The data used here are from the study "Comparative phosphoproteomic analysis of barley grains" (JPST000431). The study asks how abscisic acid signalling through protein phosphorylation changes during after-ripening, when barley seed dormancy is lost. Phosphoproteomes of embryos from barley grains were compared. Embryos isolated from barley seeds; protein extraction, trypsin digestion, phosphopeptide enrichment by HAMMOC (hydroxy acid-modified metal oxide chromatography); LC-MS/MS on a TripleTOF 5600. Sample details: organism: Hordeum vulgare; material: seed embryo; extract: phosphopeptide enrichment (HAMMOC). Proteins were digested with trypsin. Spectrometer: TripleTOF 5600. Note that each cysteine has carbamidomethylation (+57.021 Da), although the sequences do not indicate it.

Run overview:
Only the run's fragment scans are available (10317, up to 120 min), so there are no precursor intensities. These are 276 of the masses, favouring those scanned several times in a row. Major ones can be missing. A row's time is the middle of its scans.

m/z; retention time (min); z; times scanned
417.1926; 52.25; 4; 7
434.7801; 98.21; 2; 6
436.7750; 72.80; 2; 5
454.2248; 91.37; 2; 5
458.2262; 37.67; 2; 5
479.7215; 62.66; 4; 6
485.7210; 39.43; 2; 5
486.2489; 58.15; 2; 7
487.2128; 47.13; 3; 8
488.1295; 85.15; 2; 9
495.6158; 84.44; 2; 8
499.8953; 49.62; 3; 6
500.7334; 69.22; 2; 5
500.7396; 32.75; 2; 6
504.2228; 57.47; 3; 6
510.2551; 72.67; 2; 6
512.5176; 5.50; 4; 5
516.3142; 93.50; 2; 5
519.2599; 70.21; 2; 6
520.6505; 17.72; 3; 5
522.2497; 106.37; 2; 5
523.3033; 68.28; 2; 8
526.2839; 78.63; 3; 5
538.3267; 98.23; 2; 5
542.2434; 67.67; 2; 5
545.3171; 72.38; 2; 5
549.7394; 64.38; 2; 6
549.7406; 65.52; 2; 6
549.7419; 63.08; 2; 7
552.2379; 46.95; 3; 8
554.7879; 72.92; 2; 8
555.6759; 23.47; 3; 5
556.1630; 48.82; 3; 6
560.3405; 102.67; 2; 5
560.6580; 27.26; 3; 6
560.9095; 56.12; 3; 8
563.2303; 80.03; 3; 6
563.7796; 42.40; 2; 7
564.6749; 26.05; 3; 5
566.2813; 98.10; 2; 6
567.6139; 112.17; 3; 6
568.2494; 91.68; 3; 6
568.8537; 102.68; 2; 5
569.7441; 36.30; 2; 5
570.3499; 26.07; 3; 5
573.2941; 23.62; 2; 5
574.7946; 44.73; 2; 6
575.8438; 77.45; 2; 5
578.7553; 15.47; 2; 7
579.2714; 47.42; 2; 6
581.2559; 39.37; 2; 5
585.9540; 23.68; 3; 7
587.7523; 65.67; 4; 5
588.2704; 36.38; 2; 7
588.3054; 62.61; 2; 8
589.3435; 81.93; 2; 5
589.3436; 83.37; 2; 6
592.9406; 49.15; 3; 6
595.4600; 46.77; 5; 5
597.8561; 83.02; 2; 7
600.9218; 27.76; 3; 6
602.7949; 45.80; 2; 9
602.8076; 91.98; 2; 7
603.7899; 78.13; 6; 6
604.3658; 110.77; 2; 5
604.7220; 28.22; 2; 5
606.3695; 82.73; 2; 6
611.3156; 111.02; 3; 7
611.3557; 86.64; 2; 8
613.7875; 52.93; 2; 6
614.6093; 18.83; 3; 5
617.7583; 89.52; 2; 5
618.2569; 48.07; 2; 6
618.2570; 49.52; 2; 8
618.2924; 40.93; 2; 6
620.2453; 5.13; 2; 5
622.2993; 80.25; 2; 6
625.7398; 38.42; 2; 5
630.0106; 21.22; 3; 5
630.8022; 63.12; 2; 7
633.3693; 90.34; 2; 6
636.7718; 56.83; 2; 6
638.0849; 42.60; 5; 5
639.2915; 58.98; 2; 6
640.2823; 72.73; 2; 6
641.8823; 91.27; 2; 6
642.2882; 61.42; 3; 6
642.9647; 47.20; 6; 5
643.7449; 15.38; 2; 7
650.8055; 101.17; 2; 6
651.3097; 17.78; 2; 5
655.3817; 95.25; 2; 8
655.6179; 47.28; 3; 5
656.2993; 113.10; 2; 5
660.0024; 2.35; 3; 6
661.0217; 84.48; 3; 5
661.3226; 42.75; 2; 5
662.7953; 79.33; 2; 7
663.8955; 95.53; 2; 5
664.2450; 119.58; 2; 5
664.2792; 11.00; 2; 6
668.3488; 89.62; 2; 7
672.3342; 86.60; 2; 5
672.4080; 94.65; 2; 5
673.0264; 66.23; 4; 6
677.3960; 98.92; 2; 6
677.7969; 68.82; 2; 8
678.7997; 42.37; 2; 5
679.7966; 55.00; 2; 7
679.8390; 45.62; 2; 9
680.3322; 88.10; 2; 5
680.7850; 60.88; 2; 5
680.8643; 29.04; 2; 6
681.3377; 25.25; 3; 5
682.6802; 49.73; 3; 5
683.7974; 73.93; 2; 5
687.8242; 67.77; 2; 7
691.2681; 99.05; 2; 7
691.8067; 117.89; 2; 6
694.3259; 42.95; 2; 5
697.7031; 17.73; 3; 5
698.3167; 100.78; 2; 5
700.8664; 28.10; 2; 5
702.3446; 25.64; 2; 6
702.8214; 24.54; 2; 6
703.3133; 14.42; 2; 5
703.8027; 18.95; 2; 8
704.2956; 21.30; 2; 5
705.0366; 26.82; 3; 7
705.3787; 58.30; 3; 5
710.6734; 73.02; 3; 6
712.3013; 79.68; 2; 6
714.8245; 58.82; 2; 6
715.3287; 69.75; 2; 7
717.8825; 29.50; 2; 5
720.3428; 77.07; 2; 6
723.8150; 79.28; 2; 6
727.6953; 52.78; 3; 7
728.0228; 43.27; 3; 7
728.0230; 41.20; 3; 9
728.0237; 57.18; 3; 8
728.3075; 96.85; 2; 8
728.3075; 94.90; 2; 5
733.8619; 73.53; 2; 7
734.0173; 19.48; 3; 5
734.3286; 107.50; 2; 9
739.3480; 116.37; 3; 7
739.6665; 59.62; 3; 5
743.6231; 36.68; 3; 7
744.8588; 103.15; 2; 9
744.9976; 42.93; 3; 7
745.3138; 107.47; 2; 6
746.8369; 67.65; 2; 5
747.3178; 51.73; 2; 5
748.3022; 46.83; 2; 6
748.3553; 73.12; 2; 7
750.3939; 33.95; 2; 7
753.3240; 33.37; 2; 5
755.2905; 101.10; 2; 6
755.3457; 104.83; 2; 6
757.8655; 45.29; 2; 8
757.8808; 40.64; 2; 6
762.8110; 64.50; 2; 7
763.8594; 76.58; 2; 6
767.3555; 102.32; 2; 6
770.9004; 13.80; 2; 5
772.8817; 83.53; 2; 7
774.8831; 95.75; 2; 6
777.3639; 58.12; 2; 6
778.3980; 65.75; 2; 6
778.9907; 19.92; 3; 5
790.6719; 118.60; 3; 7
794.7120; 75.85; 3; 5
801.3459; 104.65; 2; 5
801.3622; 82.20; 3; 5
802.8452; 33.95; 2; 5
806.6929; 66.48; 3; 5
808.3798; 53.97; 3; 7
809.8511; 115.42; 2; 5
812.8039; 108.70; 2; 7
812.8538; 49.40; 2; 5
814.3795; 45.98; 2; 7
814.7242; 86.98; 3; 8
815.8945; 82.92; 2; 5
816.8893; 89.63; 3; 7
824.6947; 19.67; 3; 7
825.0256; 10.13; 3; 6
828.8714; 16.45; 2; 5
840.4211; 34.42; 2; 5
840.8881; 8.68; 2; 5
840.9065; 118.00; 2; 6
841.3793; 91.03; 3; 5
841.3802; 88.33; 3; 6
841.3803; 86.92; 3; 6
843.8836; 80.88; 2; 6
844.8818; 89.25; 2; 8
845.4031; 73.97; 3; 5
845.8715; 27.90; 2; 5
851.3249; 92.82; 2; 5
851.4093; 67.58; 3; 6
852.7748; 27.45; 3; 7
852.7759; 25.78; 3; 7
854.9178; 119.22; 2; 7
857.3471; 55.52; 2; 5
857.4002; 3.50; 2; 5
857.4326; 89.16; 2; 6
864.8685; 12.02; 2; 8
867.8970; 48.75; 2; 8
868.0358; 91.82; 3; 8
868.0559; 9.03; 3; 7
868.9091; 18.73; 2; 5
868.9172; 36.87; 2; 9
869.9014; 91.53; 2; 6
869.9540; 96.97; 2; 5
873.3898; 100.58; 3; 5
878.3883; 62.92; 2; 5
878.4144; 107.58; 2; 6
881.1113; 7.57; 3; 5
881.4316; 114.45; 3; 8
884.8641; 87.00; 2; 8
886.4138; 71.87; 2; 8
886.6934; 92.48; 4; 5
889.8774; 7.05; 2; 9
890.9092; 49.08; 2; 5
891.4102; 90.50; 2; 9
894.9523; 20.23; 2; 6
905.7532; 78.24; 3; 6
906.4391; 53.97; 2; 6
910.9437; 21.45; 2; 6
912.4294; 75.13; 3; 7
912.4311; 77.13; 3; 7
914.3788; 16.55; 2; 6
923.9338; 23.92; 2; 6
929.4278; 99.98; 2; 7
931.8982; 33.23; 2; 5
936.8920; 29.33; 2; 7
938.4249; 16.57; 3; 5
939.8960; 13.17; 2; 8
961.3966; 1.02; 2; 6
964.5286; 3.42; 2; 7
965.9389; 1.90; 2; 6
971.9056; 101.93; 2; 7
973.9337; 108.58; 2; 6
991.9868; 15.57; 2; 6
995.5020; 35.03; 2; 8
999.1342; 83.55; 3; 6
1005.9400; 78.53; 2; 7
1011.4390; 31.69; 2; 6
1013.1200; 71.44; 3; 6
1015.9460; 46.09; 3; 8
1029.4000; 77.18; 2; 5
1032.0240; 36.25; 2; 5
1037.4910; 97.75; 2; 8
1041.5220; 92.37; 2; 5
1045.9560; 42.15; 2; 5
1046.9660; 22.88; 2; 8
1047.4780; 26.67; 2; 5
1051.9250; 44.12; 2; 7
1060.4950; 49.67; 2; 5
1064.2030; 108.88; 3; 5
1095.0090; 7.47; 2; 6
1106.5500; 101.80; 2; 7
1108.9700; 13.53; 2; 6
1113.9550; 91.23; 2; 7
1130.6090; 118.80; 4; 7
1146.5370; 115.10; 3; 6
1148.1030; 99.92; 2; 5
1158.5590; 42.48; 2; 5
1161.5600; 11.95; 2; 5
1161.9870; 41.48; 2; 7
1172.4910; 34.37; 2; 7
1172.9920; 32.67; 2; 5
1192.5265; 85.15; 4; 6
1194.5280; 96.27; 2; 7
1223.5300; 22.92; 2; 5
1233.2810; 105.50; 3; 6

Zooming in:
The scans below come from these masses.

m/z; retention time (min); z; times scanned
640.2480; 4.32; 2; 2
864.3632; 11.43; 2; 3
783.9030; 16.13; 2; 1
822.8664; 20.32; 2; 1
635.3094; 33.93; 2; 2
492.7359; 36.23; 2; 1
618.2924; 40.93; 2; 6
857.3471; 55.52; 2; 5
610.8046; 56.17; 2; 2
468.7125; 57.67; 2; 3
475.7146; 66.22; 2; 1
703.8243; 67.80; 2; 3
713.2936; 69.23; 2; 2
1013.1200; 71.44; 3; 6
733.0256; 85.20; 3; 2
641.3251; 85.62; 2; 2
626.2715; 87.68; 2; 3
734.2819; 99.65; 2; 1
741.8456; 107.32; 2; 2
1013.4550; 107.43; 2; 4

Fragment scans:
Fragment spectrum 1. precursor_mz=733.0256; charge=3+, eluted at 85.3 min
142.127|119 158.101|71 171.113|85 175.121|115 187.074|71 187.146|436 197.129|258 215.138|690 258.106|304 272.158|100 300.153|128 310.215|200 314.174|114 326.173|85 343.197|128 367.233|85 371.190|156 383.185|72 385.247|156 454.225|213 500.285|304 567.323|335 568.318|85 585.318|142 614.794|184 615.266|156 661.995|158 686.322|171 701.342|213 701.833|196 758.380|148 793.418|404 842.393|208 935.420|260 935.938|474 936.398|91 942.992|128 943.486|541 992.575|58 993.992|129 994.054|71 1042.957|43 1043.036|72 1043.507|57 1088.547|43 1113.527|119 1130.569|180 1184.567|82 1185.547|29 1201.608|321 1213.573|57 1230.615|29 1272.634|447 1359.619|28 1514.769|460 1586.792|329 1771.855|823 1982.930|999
Matched peaks: y1 +R 175.121, y4 +PVE 500.285, y16²⁺ 842.393, y18²⁺ +GE 935.420, y19 +I 1982.930, b2 +IT 215.138, b4 +IG 385.247, b6 +EA 585.318, y11-H3PO4 1130.569, y12-H3PO4 1201.608, y13-H3PO4 1272.634, y14-H3PO4²⁺ 701.342, y15-H3PO4 1514.769, y16-H3PO4²⁺ 793.418, y18-H3PO4 1771.855, y19-H3PO4²⁺ 942.992, b2-H2O 197.129, b3-H2O 310.215, b4-H2O 367.233, b6-H2O 567.323, a2 187.146, internal-IG 171.113, internal-GEA 258.106, internal-TIG 272.158, internal-IGE 300.153, internal-PVE 326.173, internal-IGEA 371.190
Proposed peptides:
- ITIGEALEAAGYS(ph)AGGRPVER | 99%

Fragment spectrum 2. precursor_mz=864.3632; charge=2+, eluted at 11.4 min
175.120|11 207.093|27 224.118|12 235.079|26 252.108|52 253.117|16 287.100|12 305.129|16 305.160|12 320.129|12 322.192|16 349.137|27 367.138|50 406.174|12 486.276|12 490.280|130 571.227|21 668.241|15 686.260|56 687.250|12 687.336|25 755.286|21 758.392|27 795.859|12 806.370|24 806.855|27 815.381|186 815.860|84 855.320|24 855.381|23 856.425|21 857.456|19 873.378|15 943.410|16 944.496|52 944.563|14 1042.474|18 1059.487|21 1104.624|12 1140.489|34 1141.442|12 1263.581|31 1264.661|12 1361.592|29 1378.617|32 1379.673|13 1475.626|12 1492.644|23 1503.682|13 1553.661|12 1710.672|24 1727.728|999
Matched peaks: y1 +R 175.120, y2 +F 322.192, y4 +PA 490.280, y9 1042.474, y12 +GFD 1361.592, b2 +HN 252.108, b3 +D 367.138, b5 +GF 571.227, b6 +D 686.260, y2-NH3 305.160, y7-H3PO4 758.392, y8-H3PO4 857.456, y9-H3PO4 944.496, b2-NH3 235.079, b7-H2O 755.286, b8-NH3 855.320, b11-H3PO4 1140.489, a2 224.118, p-H3PO4²⁺ 815.381, p 1727.728, internal-NDG 287.100
Proposed peptides:
- HNDGFDSVAQS(ph)PAFR | 99%

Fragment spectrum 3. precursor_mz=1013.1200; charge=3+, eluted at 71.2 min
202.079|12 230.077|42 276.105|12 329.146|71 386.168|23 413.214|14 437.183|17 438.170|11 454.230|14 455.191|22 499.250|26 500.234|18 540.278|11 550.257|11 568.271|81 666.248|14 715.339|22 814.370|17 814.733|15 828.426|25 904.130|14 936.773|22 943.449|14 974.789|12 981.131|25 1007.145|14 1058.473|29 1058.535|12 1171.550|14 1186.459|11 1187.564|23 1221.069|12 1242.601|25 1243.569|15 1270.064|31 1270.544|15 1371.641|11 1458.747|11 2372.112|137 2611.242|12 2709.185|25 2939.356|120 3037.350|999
Matched peaks: y3 +HEK 413.214, y6 +SQS 715.339, y7 +L 828.426, y8 +D 943.449, y9 +D 1058.473, y10 +L 1171.550, y11 +A 1242.601, y12 +E 1371.641, y22 2372.112, y23²⁺ +S(ph) 1270.064, y25 +GL 2709.185, b2 +ND 230.077, b3 +V 329.146, b4 +G 386.168, b5 +L 499.250, b6 +S(ph) 666.248, y23-H3PO4²⁺ 1221.069, y25-H3PO4 2611.242, b6-H3PO4 568.271, a2 202.079, p 3037.350, internal-VGLS(ph) 437.183
Proposed peptides:
- NDVGLS(ph)PPNYSAGVQSEALDDLSQSHEK | 90%

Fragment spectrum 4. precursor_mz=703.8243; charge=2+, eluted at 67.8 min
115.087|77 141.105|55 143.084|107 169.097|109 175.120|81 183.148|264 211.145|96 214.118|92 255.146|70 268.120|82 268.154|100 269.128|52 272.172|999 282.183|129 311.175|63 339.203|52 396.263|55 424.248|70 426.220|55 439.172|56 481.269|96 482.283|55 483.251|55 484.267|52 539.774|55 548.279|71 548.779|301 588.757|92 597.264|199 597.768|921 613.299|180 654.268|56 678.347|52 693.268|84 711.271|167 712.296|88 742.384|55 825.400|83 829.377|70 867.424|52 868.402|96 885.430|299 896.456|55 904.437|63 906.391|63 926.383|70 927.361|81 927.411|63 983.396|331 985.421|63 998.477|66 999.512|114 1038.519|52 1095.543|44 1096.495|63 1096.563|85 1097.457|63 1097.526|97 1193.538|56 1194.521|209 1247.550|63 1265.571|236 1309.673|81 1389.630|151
Matched peaks: y1 +R 175.120, y2 +P 272.172, y3 +S(ph) 439.172, y5 +TN 654.268, y6 +G 711.271, y8 +SQ 926.383, y9 +G 983.396, y10 +L 1096.495, y11 +P 1193.538, y11²⁺ 597.264, b3 +AAA 214.118, b4 +P 311.175, b5 +L 424.248, b6 +G 481.269, y2-NH3 255.146, y6-H3PO4 613.299, y6-H2O 693.268, y9-H3PO4 885.430, y11-H3PO4 1095.543, y11-H3PO4²⁺ 548.279, y11-NH3²⁺ 588.757, y12-NH3 1247.550, b8-H2O 678.347, a2 115.087, a5 396.263, internal-AP 169.097, internal-PL-CO 183.148, internal-PL 211.145, internal-APL 282.183, internal-APLG 339.203
Proposed peptides:
- AAAPLGSQGTNS(ph)PR | 99%

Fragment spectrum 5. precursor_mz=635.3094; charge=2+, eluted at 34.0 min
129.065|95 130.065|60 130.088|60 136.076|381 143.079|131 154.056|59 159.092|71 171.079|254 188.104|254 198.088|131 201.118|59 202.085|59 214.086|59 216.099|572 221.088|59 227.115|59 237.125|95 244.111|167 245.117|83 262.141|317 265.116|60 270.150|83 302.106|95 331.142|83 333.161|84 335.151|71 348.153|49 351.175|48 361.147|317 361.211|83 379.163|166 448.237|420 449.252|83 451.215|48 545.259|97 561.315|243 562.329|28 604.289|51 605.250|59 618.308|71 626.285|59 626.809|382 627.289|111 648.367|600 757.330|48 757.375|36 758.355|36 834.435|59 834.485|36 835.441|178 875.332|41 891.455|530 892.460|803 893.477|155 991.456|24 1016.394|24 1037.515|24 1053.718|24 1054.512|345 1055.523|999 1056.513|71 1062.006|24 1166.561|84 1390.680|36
Matched peaks: y2 +DK 262.141, y3 +V 361.211, y4 +S 448.237, y5 +I 561.315, y6 +S 648.367, y7 +W 834.435, y8 +G 891.455, y9 +Y 1054.512, b2 +NT 216.099, b3 +Y 379.163, y1-NH3 130.088, y2-NH3 245.117, b2-H2O 198.088, b3-H2O 361.147, b9-NH3 991.456, a2 188.104, internal-GW 244.111, internal-GWS 331.142, imm. Y 136.076, imm. W 159.092
Proposed peptides:
- NTYGWSISVDK | 99%

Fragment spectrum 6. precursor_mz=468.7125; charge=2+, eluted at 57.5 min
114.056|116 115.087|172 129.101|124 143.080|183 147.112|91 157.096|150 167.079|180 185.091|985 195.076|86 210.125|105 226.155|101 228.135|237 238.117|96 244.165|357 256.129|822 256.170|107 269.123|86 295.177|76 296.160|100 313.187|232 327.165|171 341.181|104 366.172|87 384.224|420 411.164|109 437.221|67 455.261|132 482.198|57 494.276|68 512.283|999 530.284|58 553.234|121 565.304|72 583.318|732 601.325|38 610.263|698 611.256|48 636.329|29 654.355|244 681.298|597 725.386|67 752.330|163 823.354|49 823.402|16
Matched peaks: y5 553.234, y6 +G 610.263, y7 +A 681.298, y8 +A 752.330, b1 +(ac)-A 114.056, b2 +A 185.091, b3 +A 256.129, b4 +A 327.165, b2-H2O 167.079, b3-H2O 238.117, b5-H2O 366.172, a2 157.096, a3 228.135, internal-AA-CO 115.087, internal-AA 143.080
Proposed peptides:
- (ac)-AAAAGGM(ox)SSR | 95%

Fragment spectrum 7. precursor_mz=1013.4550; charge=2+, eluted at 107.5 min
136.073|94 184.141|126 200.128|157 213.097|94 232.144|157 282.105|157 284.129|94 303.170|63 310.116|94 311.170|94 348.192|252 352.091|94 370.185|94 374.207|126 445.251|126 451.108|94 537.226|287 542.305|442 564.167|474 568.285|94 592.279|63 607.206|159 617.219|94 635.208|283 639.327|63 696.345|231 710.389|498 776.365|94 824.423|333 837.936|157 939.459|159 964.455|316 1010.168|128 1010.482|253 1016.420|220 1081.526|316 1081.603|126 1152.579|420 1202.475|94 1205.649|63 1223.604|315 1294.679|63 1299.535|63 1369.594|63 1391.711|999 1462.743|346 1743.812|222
Matched peaks: y2 +GR 232.144, y4 +AA 374.207, y5 +A 445.251, y6 +P 542.305, y8 +PA 710.389, y9 +N 824.423, y10 +D 939.459, y11 +A 1010.482, y12 +A 1081.526, y13 +A 1152.579, y14 +A 1223.604, y16 +PA 1391.711, y16²⁺ 696.345, y17 +A 1462.743, b3 +SPS(ph) 352.091, b5 +PD 564.167, b6 +A 635.208, b11 1016.420, b13 +AD 1202.475, y13-NH3²⁺ 568.285, y15-NH3²⁺ 639.327, y20-H3PO4 1743.812, b6-H3PO4 537.226, b9-H3PO4 776.365, p-H3PO4²⁺ 964.455, internal-APAA 311.170
Proposed peptides:
- SPS(ph)PDAPAAAAADNPAPAAAGR | 65%
- S(ph)PSPDAPAAAAADNPAPAAAGR | 30%
Localization is not certain.

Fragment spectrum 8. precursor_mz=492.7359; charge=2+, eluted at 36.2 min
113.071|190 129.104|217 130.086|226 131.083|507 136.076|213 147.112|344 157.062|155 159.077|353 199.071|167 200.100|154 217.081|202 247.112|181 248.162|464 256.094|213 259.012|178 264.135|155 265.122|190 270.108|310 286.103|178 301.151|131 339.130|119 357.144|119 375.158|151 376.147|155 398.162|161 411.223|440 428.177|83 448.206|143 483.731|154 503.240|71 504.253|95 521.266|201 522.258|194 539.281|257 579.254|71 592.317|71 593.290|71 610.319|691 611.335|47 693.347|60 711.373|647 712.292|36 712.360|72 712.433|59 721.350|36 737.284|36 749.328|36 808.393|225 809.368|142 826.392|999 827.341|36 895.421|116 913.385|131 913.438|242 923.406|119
Matched peaks: y1 +K 147.112, y2 +T 248.162, y3 +Y 411.223, y4 +Q 539.281, y5 +A 610.319, y6 +T 711.373, y7 +D 826.392, y8 +S 913.438, b2 +AS 159.077, b4 +DT 375.158, y1-NH3 130.086, y4-H2O 521.266, y4-NH3 522.258, y5-H2O 592.317, y5-NH3 593.290, y6-H2O 693.347, y7-H2O 808.393, y7-NH3 809.368, y8-H2O 895.421, y8-H2O²⁺ 448.206, b3-H2O 256.094, b4-H2O 357.144, b5-H2O 428.177, a2 131.083, p-H2O²⁺ 483.731, internal-DT-H2O 199.071, internal-DT 217.081, internal-TAQ 301.151, imm. Y 136.076
Proposed peptides:
- ASDTAQYTK | 99%

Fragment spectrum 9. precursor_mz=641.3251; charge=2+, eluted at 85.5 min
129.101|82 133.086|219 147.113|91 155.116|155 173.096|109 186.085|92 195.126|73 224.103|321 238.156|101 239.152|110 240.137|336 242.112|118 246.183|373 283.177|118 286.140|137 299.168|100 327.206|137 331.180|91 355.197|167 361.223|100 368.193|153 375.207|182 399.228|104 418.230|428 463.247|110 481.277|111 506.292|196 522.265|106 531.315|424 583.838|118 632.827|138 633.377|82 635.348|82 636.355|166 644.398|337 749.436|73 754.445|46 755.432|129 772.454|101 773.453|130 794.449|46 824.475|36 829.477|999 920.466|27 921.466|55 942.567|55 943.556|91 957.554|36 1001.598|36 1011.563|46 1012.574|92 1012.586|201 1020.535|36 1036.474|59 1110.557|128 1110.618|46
Matched peaks: y1 +K 147.113, y2 +V 246.183, y4 +GD 418.230, y5 +L 531.315, y6 +I 644.398, y7 +Q 772.454, y8 +G 829.477, y9 +I 942.567, b10 1036.474, y1-H2O 129.101, y7-H2O 754.445, y7-NH3 755.432, y10-H3PO4²⁺ 506.292, b3-H3PO4 242.112, b4-H3PO4 355.197, internal-LGD 286.140, internal-ILGD 399.228
Proposed peptides:
- ATS(ph)IGQILGDVK | 90%
- AT(ph)SIGQILGDVK | 10%
Localization is not certain.

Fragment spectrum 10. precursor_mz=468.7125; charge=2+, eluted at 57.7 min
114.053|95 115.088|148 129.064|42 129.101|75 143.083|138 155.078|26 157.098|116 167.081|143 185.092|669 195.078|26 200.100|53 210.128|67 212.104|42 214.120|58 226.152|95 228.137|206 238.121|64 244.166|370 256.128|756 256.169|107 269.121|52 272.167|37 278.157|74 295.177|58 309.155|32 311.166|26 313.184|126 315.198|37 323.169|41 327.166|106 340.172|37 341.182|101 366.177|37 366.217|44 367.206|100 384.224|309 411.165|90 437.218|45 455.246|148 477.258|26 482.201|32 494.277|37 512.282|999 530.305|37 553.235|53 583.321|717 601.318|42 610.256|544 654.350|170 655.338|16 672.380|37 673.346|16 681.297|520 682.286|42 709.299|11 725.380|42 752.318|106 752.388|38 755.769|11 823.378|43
Same precursor as scan 6 and at about the same time. Shared peaks include that scan's b1, b2, b3, b4, y5, y6 and y7.
Matched peaks: y5 553.235, y6 +G 610.256, y7 +A 681.297, y9 +AA 823.378, b1 +(ac)-A 114.053, b2 +A 185.092, b3 +A 256.128, b4 +A 327.166, b2-H2O 167.081, b3-H2O 238.121, b4-H2O 309.155, b5-H2O 366.177, a2 157.098, a3 228.137, internal-AG 129.064, internal-AAA 214.120
Proposed peptides:
- (ac)-AAAAGGM(ox)SSR | 95%

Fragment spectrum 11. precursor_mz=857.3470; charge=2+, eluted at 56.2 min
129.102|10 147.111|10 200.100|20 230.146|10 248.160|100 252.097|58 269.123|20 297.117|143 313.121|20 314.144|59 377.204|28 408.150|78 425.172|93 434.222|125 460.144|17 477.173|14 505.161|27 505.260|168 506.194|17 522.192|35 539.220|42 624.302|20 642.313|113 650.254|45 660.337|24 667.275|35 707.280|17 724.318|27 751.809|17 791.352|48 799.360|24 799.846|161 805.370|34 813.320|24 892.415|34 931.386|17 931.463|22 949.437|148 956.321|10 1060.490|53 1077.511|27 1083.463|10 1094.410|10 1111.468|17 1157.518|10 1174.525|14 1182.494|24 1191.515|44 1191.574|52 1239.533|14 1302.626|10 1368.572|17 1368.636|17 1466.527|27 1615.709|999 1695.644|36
Matched peaks: y1 +K 147.111, y2 +T 248.160, y3 +E 377.204, y4 +G 434.222, y5 +A 505.260, y6 +H 642.313, y7 +Y 805.370, y8 +S 892.415, y9 +G 949.437, y10 +Q 1077.511, b13 1466.527, y1-H2O 129.102, y2-H2O 230.146, y6-H2O 624.302, y10-NH3 1060.490, y11-NH3 1174.525, b3-H3PO4 297.117, b4-H3PO4 425.172, b5-H3PO4 539.220, b6-H3PO4 667.275, b10-H3PO4 1111.468, b11-H3PO4 1182.494, b12-H3PO4 1239.533, b13-H3PO4 1368.572
Proposed peptides:
- (ac)-AS(ph)NQNQGSYHAGETK | 99%

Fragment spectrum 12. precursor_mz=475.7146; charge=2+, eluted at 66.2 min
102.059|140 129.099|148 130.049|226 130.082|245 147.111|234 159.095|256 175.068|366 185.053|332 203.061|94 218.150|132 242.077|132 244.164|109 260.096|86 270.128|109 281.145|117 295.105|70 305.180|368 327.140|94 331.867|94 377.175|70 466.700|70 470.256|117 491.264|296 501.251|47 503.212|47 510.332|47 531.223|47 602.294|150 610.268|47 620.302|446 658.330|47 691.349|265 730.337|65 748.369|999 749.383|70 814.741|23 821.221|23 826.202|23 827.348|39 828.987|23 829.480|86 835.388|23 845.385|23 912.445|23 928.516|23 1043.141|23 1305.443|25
Matched peaks: y1 +K 147.111, y2 +A 218.150, y3 +S 305.180, y4 +W 491.264, y5 +E 620.302, y6 +A 691.349, y7 +G 748.369, y8 +S 835.388, y5-H2O 602.294, b2-H2O 185.053, b3-H2O 242.077, a2 175.068, p-H2O²⁺ 466.700, imm. W 159.095
Proposed peptides:
- DSGAEWSAK | 99%

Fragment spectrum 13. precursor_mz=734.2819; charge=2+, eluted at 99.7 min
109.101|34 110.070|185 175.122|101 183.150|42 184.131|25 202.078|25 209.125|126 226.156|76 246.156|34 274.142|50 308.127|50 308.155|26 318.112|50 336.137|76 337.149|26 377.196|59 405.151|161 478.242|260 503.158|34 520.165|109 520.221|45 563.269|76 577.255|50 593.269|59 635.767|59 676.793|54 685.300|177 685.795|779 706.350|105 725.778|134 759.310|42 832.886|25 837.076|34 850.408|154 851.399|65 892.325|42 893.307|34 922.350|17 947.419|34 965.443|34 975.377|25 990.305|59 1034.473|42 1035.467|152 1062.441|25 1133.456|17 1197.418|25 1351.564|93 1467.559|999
Matched peaks: y1 +R 175.122, y2 +A 246.156, y3 +M 377.196, y4 +T 478.242, y5 +D 593.269, y6 +L 706.350, y8 +GS 850.408, y9 +D 965.443, b3 +(pyro)-QSH 336.137, b9 990.305, y9-H2O 947.419, y10-H3PO4 1034.473, b4-H3PO4 405.151, p-H3PO4²⁺ 685.300, p-NH3²⁺ 725.778, p 1467.559, imm. H 110.070
Proposed peptides:
- (pyro)-QSHS(ph)DGSLDTMAR | 98%

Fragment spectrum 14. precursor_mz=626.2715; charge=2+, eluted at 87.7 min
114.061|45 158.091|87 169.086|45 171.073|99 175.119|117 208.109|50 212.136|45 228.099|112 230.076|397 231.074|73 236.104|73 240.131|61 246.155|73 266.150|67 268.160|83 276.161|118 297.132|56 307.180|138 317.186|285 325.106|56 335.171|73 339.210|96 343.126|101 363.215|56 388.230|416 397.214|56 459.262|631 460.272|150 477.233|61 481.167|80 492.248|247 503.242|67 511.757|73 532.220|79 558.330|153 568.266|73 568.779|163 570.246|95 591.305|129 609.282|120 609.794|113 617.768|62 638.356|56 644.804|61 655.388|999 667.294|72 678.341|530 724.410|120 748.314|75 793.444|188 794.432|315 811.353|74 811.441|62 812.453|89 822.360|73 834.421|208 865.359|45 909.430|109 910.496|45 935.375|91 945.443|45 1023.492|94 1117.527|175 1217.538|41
Matched peaks: y1 +R 175.119, y2 +A 246.155, y4 +AA 388.230, y5 +A 459.262, y6 +V 558.330, y7 +P 655.388, y9 +SS(ph) 909.430, b2 +(ac)-AG 171.073, b3 +G 228.099, b4 +D 343.126, y1-NH3 158.091, y7-NH3 638.356, y8-H3PO4 724.410, y9-H3PO4 811.441, y11-H3PO4²⁺ 492.248, p-NH3²⁺ 617.768, internal-GGD 230.076
Proposed peptides:
- (ac)-AGGDSS(ph)PVAAAAR | 95%

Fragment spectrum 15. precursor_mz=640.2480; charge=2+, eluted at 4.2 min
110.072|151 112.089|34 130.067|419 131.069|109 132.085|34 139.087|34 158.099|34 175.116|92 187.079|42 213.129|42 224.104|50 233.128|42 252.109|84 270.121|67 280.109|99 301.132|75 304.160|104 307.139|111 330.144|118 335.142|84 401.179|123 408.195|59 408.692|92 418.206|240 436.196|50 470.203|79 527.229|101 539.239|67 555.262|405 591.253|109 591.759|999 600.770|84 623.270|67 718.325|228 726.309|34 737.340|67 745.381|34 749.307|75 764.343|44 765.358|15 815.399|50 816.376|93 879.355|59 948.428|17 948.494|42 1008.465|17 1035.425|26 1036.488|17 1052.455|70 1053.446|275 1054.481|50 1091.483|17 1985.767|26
Matched peaks: y1 +R 175.116, y2 +E 304.160, y3 +N 418.206, y4 +H 555.262, y5 +Y 718.325, y6²⁺ +P 408.195, y3-NH3 401.179, b2-H2O 280.109, a2 270.121, p-H3PO4²⁺ 591.253, imm. H 110.072
Proposed peptides:
- (pyro)-QWS(ph)PYHNER | 99%

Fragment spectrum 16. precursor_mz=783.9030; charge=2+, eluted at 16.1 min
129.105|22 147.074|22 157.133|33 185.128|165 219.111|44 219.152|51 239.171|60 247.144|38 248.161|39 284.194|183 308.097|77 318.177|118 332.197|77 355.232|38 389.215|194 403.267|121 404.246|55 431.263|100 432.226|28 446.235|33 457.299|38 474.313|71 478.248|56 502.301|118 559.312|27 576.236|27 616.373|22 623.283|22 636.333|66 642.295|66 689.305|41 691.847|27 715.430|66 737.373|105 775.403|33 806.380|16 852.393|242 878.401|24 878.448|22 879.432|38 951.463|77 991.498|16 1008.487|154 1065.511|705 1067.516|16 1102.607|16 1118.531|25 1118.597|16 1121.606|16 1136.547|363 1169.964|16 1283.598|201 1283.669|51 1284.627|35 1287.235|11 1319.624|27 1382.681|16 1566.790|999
Matched peaks: y2 +TK 248.161, y4 +TE 478.248, y7 +TSA 737.373, y8 +D 852.393, y9 +V 951.463, y10 +G 1008.487, y11 +G 1065.511, y12 +A 1136.547, y13 +F 1283.598, y14 +V 1382.681, y14²⁺ 691.847, b2 +IA 185.128, b3 +V 284.194, b4 +F 431.263, b5 +A 502.301, b14 1319.624, y12-H2O 1118.531, a2 157.133, a4 403.267, p-NH3²⁺ 775.403, p 1566.790, internal-FA 219.111, internal-VF 247.144
Proposed peptides:
- IAVFAGGVDTSATETK | 99%

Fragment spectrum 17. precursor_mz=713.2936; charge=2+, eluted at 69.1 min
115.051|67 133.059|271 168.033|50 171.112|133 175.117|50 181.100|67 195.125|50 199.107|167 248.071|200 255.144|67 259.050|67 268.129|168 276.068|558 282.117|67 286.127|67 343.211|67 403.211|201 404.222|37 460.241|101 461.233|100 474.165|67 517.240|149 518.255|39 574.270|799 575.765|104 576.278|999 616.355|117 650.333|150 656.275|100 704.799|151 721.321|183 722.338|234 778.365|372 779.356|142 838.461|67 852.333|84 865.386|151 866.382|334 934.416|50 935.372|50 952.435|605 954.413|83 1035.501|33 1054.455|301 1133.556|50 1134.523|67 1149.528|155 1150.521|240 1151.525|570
Matched peaks: y1 +R 175.117, y5 403.211, y7 +GG 517.240, y8 +G 574.270, y10 +GF 778.365, y11 +S 865.386, y12 +S 952.435, y14 +PT 1150.521, y14²⁺ 575.765, b2 +DC 276.068, b4 +PT 474.165, b8 852.333, y12-H2O 934.416, a2 248.071, internal-GG 115.051, internal-PT-CO 171.112, internal-PT 199.107
Proposed peptides:
- DCPTSSGFGGGGGGGR | 99%

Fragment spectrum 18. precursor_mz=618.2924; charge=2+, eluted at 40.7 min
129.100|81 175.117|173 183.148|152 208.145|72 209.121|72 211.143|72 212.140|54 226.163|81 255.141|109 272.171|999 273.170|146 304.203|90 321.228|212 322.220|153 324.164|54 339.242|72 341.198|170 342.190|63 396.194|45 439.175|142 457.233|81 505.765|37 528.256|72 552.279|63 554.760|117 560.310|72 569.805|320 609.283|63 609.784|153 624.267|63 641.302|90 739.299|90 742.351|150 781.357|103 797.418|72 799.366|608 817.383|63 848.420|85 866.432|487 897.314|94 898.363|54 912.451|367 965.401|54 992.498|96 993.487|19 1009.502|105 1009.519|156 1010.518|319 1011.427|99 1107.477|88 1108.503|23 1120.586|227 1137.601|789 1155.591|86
Matched peaks: y1 +R 175.117, y2 +P 272.171, y3 +S(ph) 439.175, y10 1107.477, b3 +KPL 339.242, b8 797.418, y2-NH3 255.141, y3-H3PO4 341.198, y6-H3PO4 641.302, y7-H3PO4 742.351, y8-H3PO4 799.366, y9-H3PO4 912.451, y10-H3PO4 1009.502, b2-H2O 208.145, b3-H2O 321.228, b9-H3PO4 866.432, p-H2O²⁺ 609.283, p-NH3²⁺ 609.784, internal-PL-CO 183.148, internal-PL 211.143
Proposed peptides:
- KPLGTNADS(ph)PR | 99%

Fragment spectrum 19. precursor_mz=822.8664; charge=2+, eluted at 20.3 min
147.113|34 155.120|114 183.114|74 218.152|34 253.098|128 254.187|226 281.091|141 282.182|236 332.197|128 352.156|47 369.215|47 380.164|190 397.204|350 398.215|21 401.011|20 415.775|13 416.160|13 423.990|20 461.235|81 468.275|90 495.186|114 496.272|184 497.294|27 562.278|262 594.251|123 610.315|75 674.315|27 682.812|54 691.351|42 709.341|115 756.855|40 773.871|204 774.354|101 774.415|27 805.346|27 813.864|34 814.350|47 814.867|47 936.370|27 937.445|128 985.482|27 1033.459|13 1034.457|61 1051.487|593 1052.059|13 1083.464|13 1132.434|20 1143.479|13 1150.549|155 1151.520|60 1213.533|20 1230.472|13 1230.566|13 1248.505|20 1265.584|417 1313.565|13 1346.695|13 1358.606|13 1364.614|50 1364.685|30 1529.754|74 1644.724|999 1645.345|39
Matched peaks: y1 +K 147.113, y2 +A 218.152, y3 +N 332.197, y4 +E 461.235, y5 +T 562.278, y6 +F 709.341, y8 +NN 937.445, y9 +N 1051.487, y10 +V 1150.549, y11 +D 1265.584, b2 +S(ph)I 281.091, b3 +V 380.164, b4 +D 495.186, b5 +V 594.251, b8 +NNN 936.370, b9 +F 1083.464, b11 +TE 1313.565, y6-H2O 691.351, y9-H2O 1033.459, y9-NH3 1034.457, y12-NH3²⁺ 674.315, b2-H3PO4 183.114, b3-H3PO4 282.182, b4-H3PO4 397.204, b5-H3PO4 496.272, b6-H3PO4 610.315, b9-H3PO4 985.482, a2 253.098, p-H3PO4²⁺ 773.871, p-H2O²⁺ 813.864, p-NH3²⁺ 814.350, p 1644.724
Proposed peptides:
- S(ph)IVDVNNNFTENAK | 99%

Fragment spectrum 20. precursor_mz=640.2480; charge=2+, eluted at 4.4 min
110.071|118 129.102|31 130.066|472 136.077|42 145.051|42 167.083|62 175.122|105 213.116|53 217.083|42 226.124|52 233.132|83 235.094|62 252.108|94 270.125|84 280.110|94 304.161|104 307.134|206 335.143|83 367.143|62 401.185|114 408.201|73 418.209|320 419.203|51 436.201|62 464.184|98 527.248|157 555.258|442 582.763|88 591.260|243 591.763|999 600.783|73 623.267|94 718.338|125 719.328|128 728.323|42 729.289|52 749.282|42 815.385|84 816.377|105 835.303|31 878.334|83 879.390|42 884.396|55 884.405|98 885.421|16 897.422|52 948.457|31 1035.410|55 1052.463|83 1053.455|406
The same precursor as scan 15 and at about the same time. The peaks in common include that scan's y1, y2, y3, y4, y5 and y6²⁺.
Matched peaks: y1 +R 175.122, y2 +E 304.161, y3 +N 418.209, y4 +H 555.258, y5 +Y 718.338, y6 +P 815.385, y6²⁺ 408.201, y3-NH3 401.185, y7-H3PO4 884.405, b2-H2O 280.110, b3-H3PO4 367.143, b4-H3PO4 464.184, a2 270.125, p-H3PO4²⁺ 591.260, imm. H 110.071, imm. Y 136.077
Proposed peptides:
- (pyro)-QWS(ph)PYHNER | 99%

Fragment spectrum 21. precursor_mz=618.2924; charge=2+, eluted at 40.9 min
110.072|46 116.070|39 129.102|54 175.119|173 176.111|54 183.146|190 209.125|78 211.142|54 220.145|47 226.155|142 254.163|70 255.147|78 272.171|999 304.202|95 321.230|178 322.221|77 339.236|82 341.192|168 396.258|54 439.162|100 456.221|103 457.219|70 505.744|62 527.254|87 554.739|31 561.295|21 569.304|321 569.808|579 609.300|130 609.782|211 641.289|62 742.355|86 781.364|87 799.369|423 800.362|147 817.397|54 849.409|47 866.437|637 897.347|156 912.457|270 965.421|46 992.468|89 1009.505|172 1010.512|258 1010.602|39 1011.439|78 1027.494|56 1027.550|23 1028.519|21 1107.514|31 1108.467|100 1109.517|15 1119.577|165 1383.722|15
The same precursor as scan 18 and at about the same time. Recurring here: that scan's b3, y1 and y2.
Matched peaks: y1 +R 175.119, y2 +P 272.171, y3 +S(ph) 439.162, y8 897.347, b2 +KP 226.155, b3 +L 339.236, b4 +G 396.258, y2-NH3 255.147, y3-H3PO4 341.192, y4-H3PO4 456.221, y5-H3PO4 527.254, y6-H3PO4 641.289, y7-H3PO4 742.355, y8-H3PO4 799.369, y9-H3PO4 912.457, y10-H3PO4 1009.505, b2-NH3 209.125, b3-H2O 321.230, b9-H3PO4 866.437, p-H3PO4²⁺ 569.304, p-NH3²⁺ 609.782, internal-PL-CO 183.146, internal-PL 211.142
Proposed peptides:
- KPLGTNADS(ph)PR | 99%

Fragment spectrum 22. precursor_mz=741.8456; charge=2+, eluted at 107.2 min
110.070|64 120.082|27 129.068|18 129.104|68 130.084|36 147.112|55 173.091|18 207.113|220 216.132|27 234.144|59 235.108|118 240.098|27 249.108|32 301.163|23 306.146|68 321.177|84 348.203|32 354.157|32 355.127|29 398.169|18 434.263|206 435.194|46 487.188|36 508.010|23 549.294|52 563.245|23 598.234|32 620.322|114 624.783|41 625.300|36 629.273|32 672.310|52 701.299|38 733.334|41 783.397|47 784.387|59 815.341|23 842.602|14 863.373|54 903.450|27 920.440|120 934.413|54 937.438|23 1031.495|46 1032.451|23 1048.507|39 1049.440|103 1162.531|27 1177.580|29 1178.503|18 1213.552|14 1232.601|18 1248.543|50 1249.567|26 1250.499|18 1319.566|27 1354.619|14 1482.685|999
Matched peaks: y1 +K 147.112, y2 +S 234.144, y3 +S 321.177, y4 +L 434.263, y5 +D 549.294, y6 +A 620.322, y7 +Y 783.397, y8 +H 920.440, y9 +Q 1048.507, b2 +SF 235.108, b3 +A 306.146, b4 +E 435.194, b5 +Q 563.245, b7 +HY 863.373, b8 +A 934.413, b9 +D 1049.440, b10 +L 1162.531, b11 +S 1249.567, y1-H2O 129.104, y1-NH3 130.084, y2-H2O 216.132, y9-NH3 1031.495, b12-NH3 1319.566, a2 207.113, p-NH3²⁺ 733.334, p 1482.685, imm. H 110.070, imm. F 120.082
Proposed peptides:
- SFAEQHYADLSSK | 99%

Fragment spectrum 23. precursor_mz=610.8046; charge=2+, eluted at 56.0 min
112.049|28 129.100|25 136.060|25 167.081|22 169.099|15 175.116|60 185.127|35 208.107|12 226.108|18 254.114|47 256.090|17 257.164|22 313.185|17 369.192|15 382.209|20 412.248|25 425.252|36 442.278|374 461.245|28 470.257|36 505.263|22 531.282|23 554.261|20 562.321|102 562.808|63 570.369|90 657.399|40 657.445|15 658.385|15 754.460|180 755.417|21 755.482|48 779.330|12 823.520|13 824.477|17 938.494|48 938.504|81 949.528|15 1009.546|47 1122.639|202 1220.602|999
Matched peaks: y1 +R 175.116, y4 +PAV 442.278, y5 +K 570.369, y6 +S 657.399, y7 +P 754.460, y10²⁺ +ADS(ph) 554.261, b2 +IA 185.127, b7 779.330, y2-NH3 257.164, y4-NH3 425.252, y8-H3PO4²⁺ 412.248, y9-H3PO4 938.504, y10-H3PO4 1009.546, p 1220.602, internal-PSK 313.185
Proposed peptides:
- IADS(ph)PSKPAVR | 99%

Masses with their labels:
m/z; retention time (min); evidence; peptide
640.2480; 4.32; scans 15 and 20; (pyro)-QWS(ph)PYHNER
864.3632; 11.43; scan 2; HNDGFDSVAQS(ph)PAFR
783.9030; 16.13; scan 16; IAVFAGGVDTSATETK
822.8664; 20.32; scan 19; S(ph)IVDVNNNFTENAK
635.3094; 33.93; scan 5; NTYGWSISVDK
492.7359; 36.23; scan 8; ASDTAQYTK
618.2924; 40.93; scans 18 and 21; KPLGTNADS(ph)PR
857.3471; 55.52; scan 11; (ac)-AS(ph)NQNQGSYHAGETK
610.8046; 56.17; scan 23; IADS(ph)PSKPAVR
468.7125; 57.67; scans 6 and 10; (ac)-AAAAGGM(ox)SSR
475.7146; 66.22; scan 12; DSGAEWSAK
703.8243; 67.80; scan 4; AAAPLGSQGTNS(ph)PR
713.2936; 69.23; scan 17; DCPTSSGFGGGGGGGR
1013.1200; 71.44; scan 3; NDVGLS(ph)PPNYSAGVQSEALDDLSQSHEK
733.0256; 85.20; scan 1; ITIGEALEAAGYS(ph)AGGRPVER
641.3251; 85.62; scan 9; ATS(ph)IGQILGDVK (site uncertain)
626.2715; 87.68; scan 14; (ac)-AGGDSS(ph)PVAAAAR
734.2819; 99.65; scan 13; (pyro)-QSHS(ph)DGSLDTMAR
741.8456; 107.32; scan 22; SFAEQHYADLSSK
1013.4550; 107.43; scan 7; SPS(ph)PDAPAAAAADNPAPAAAGR (site uncertain)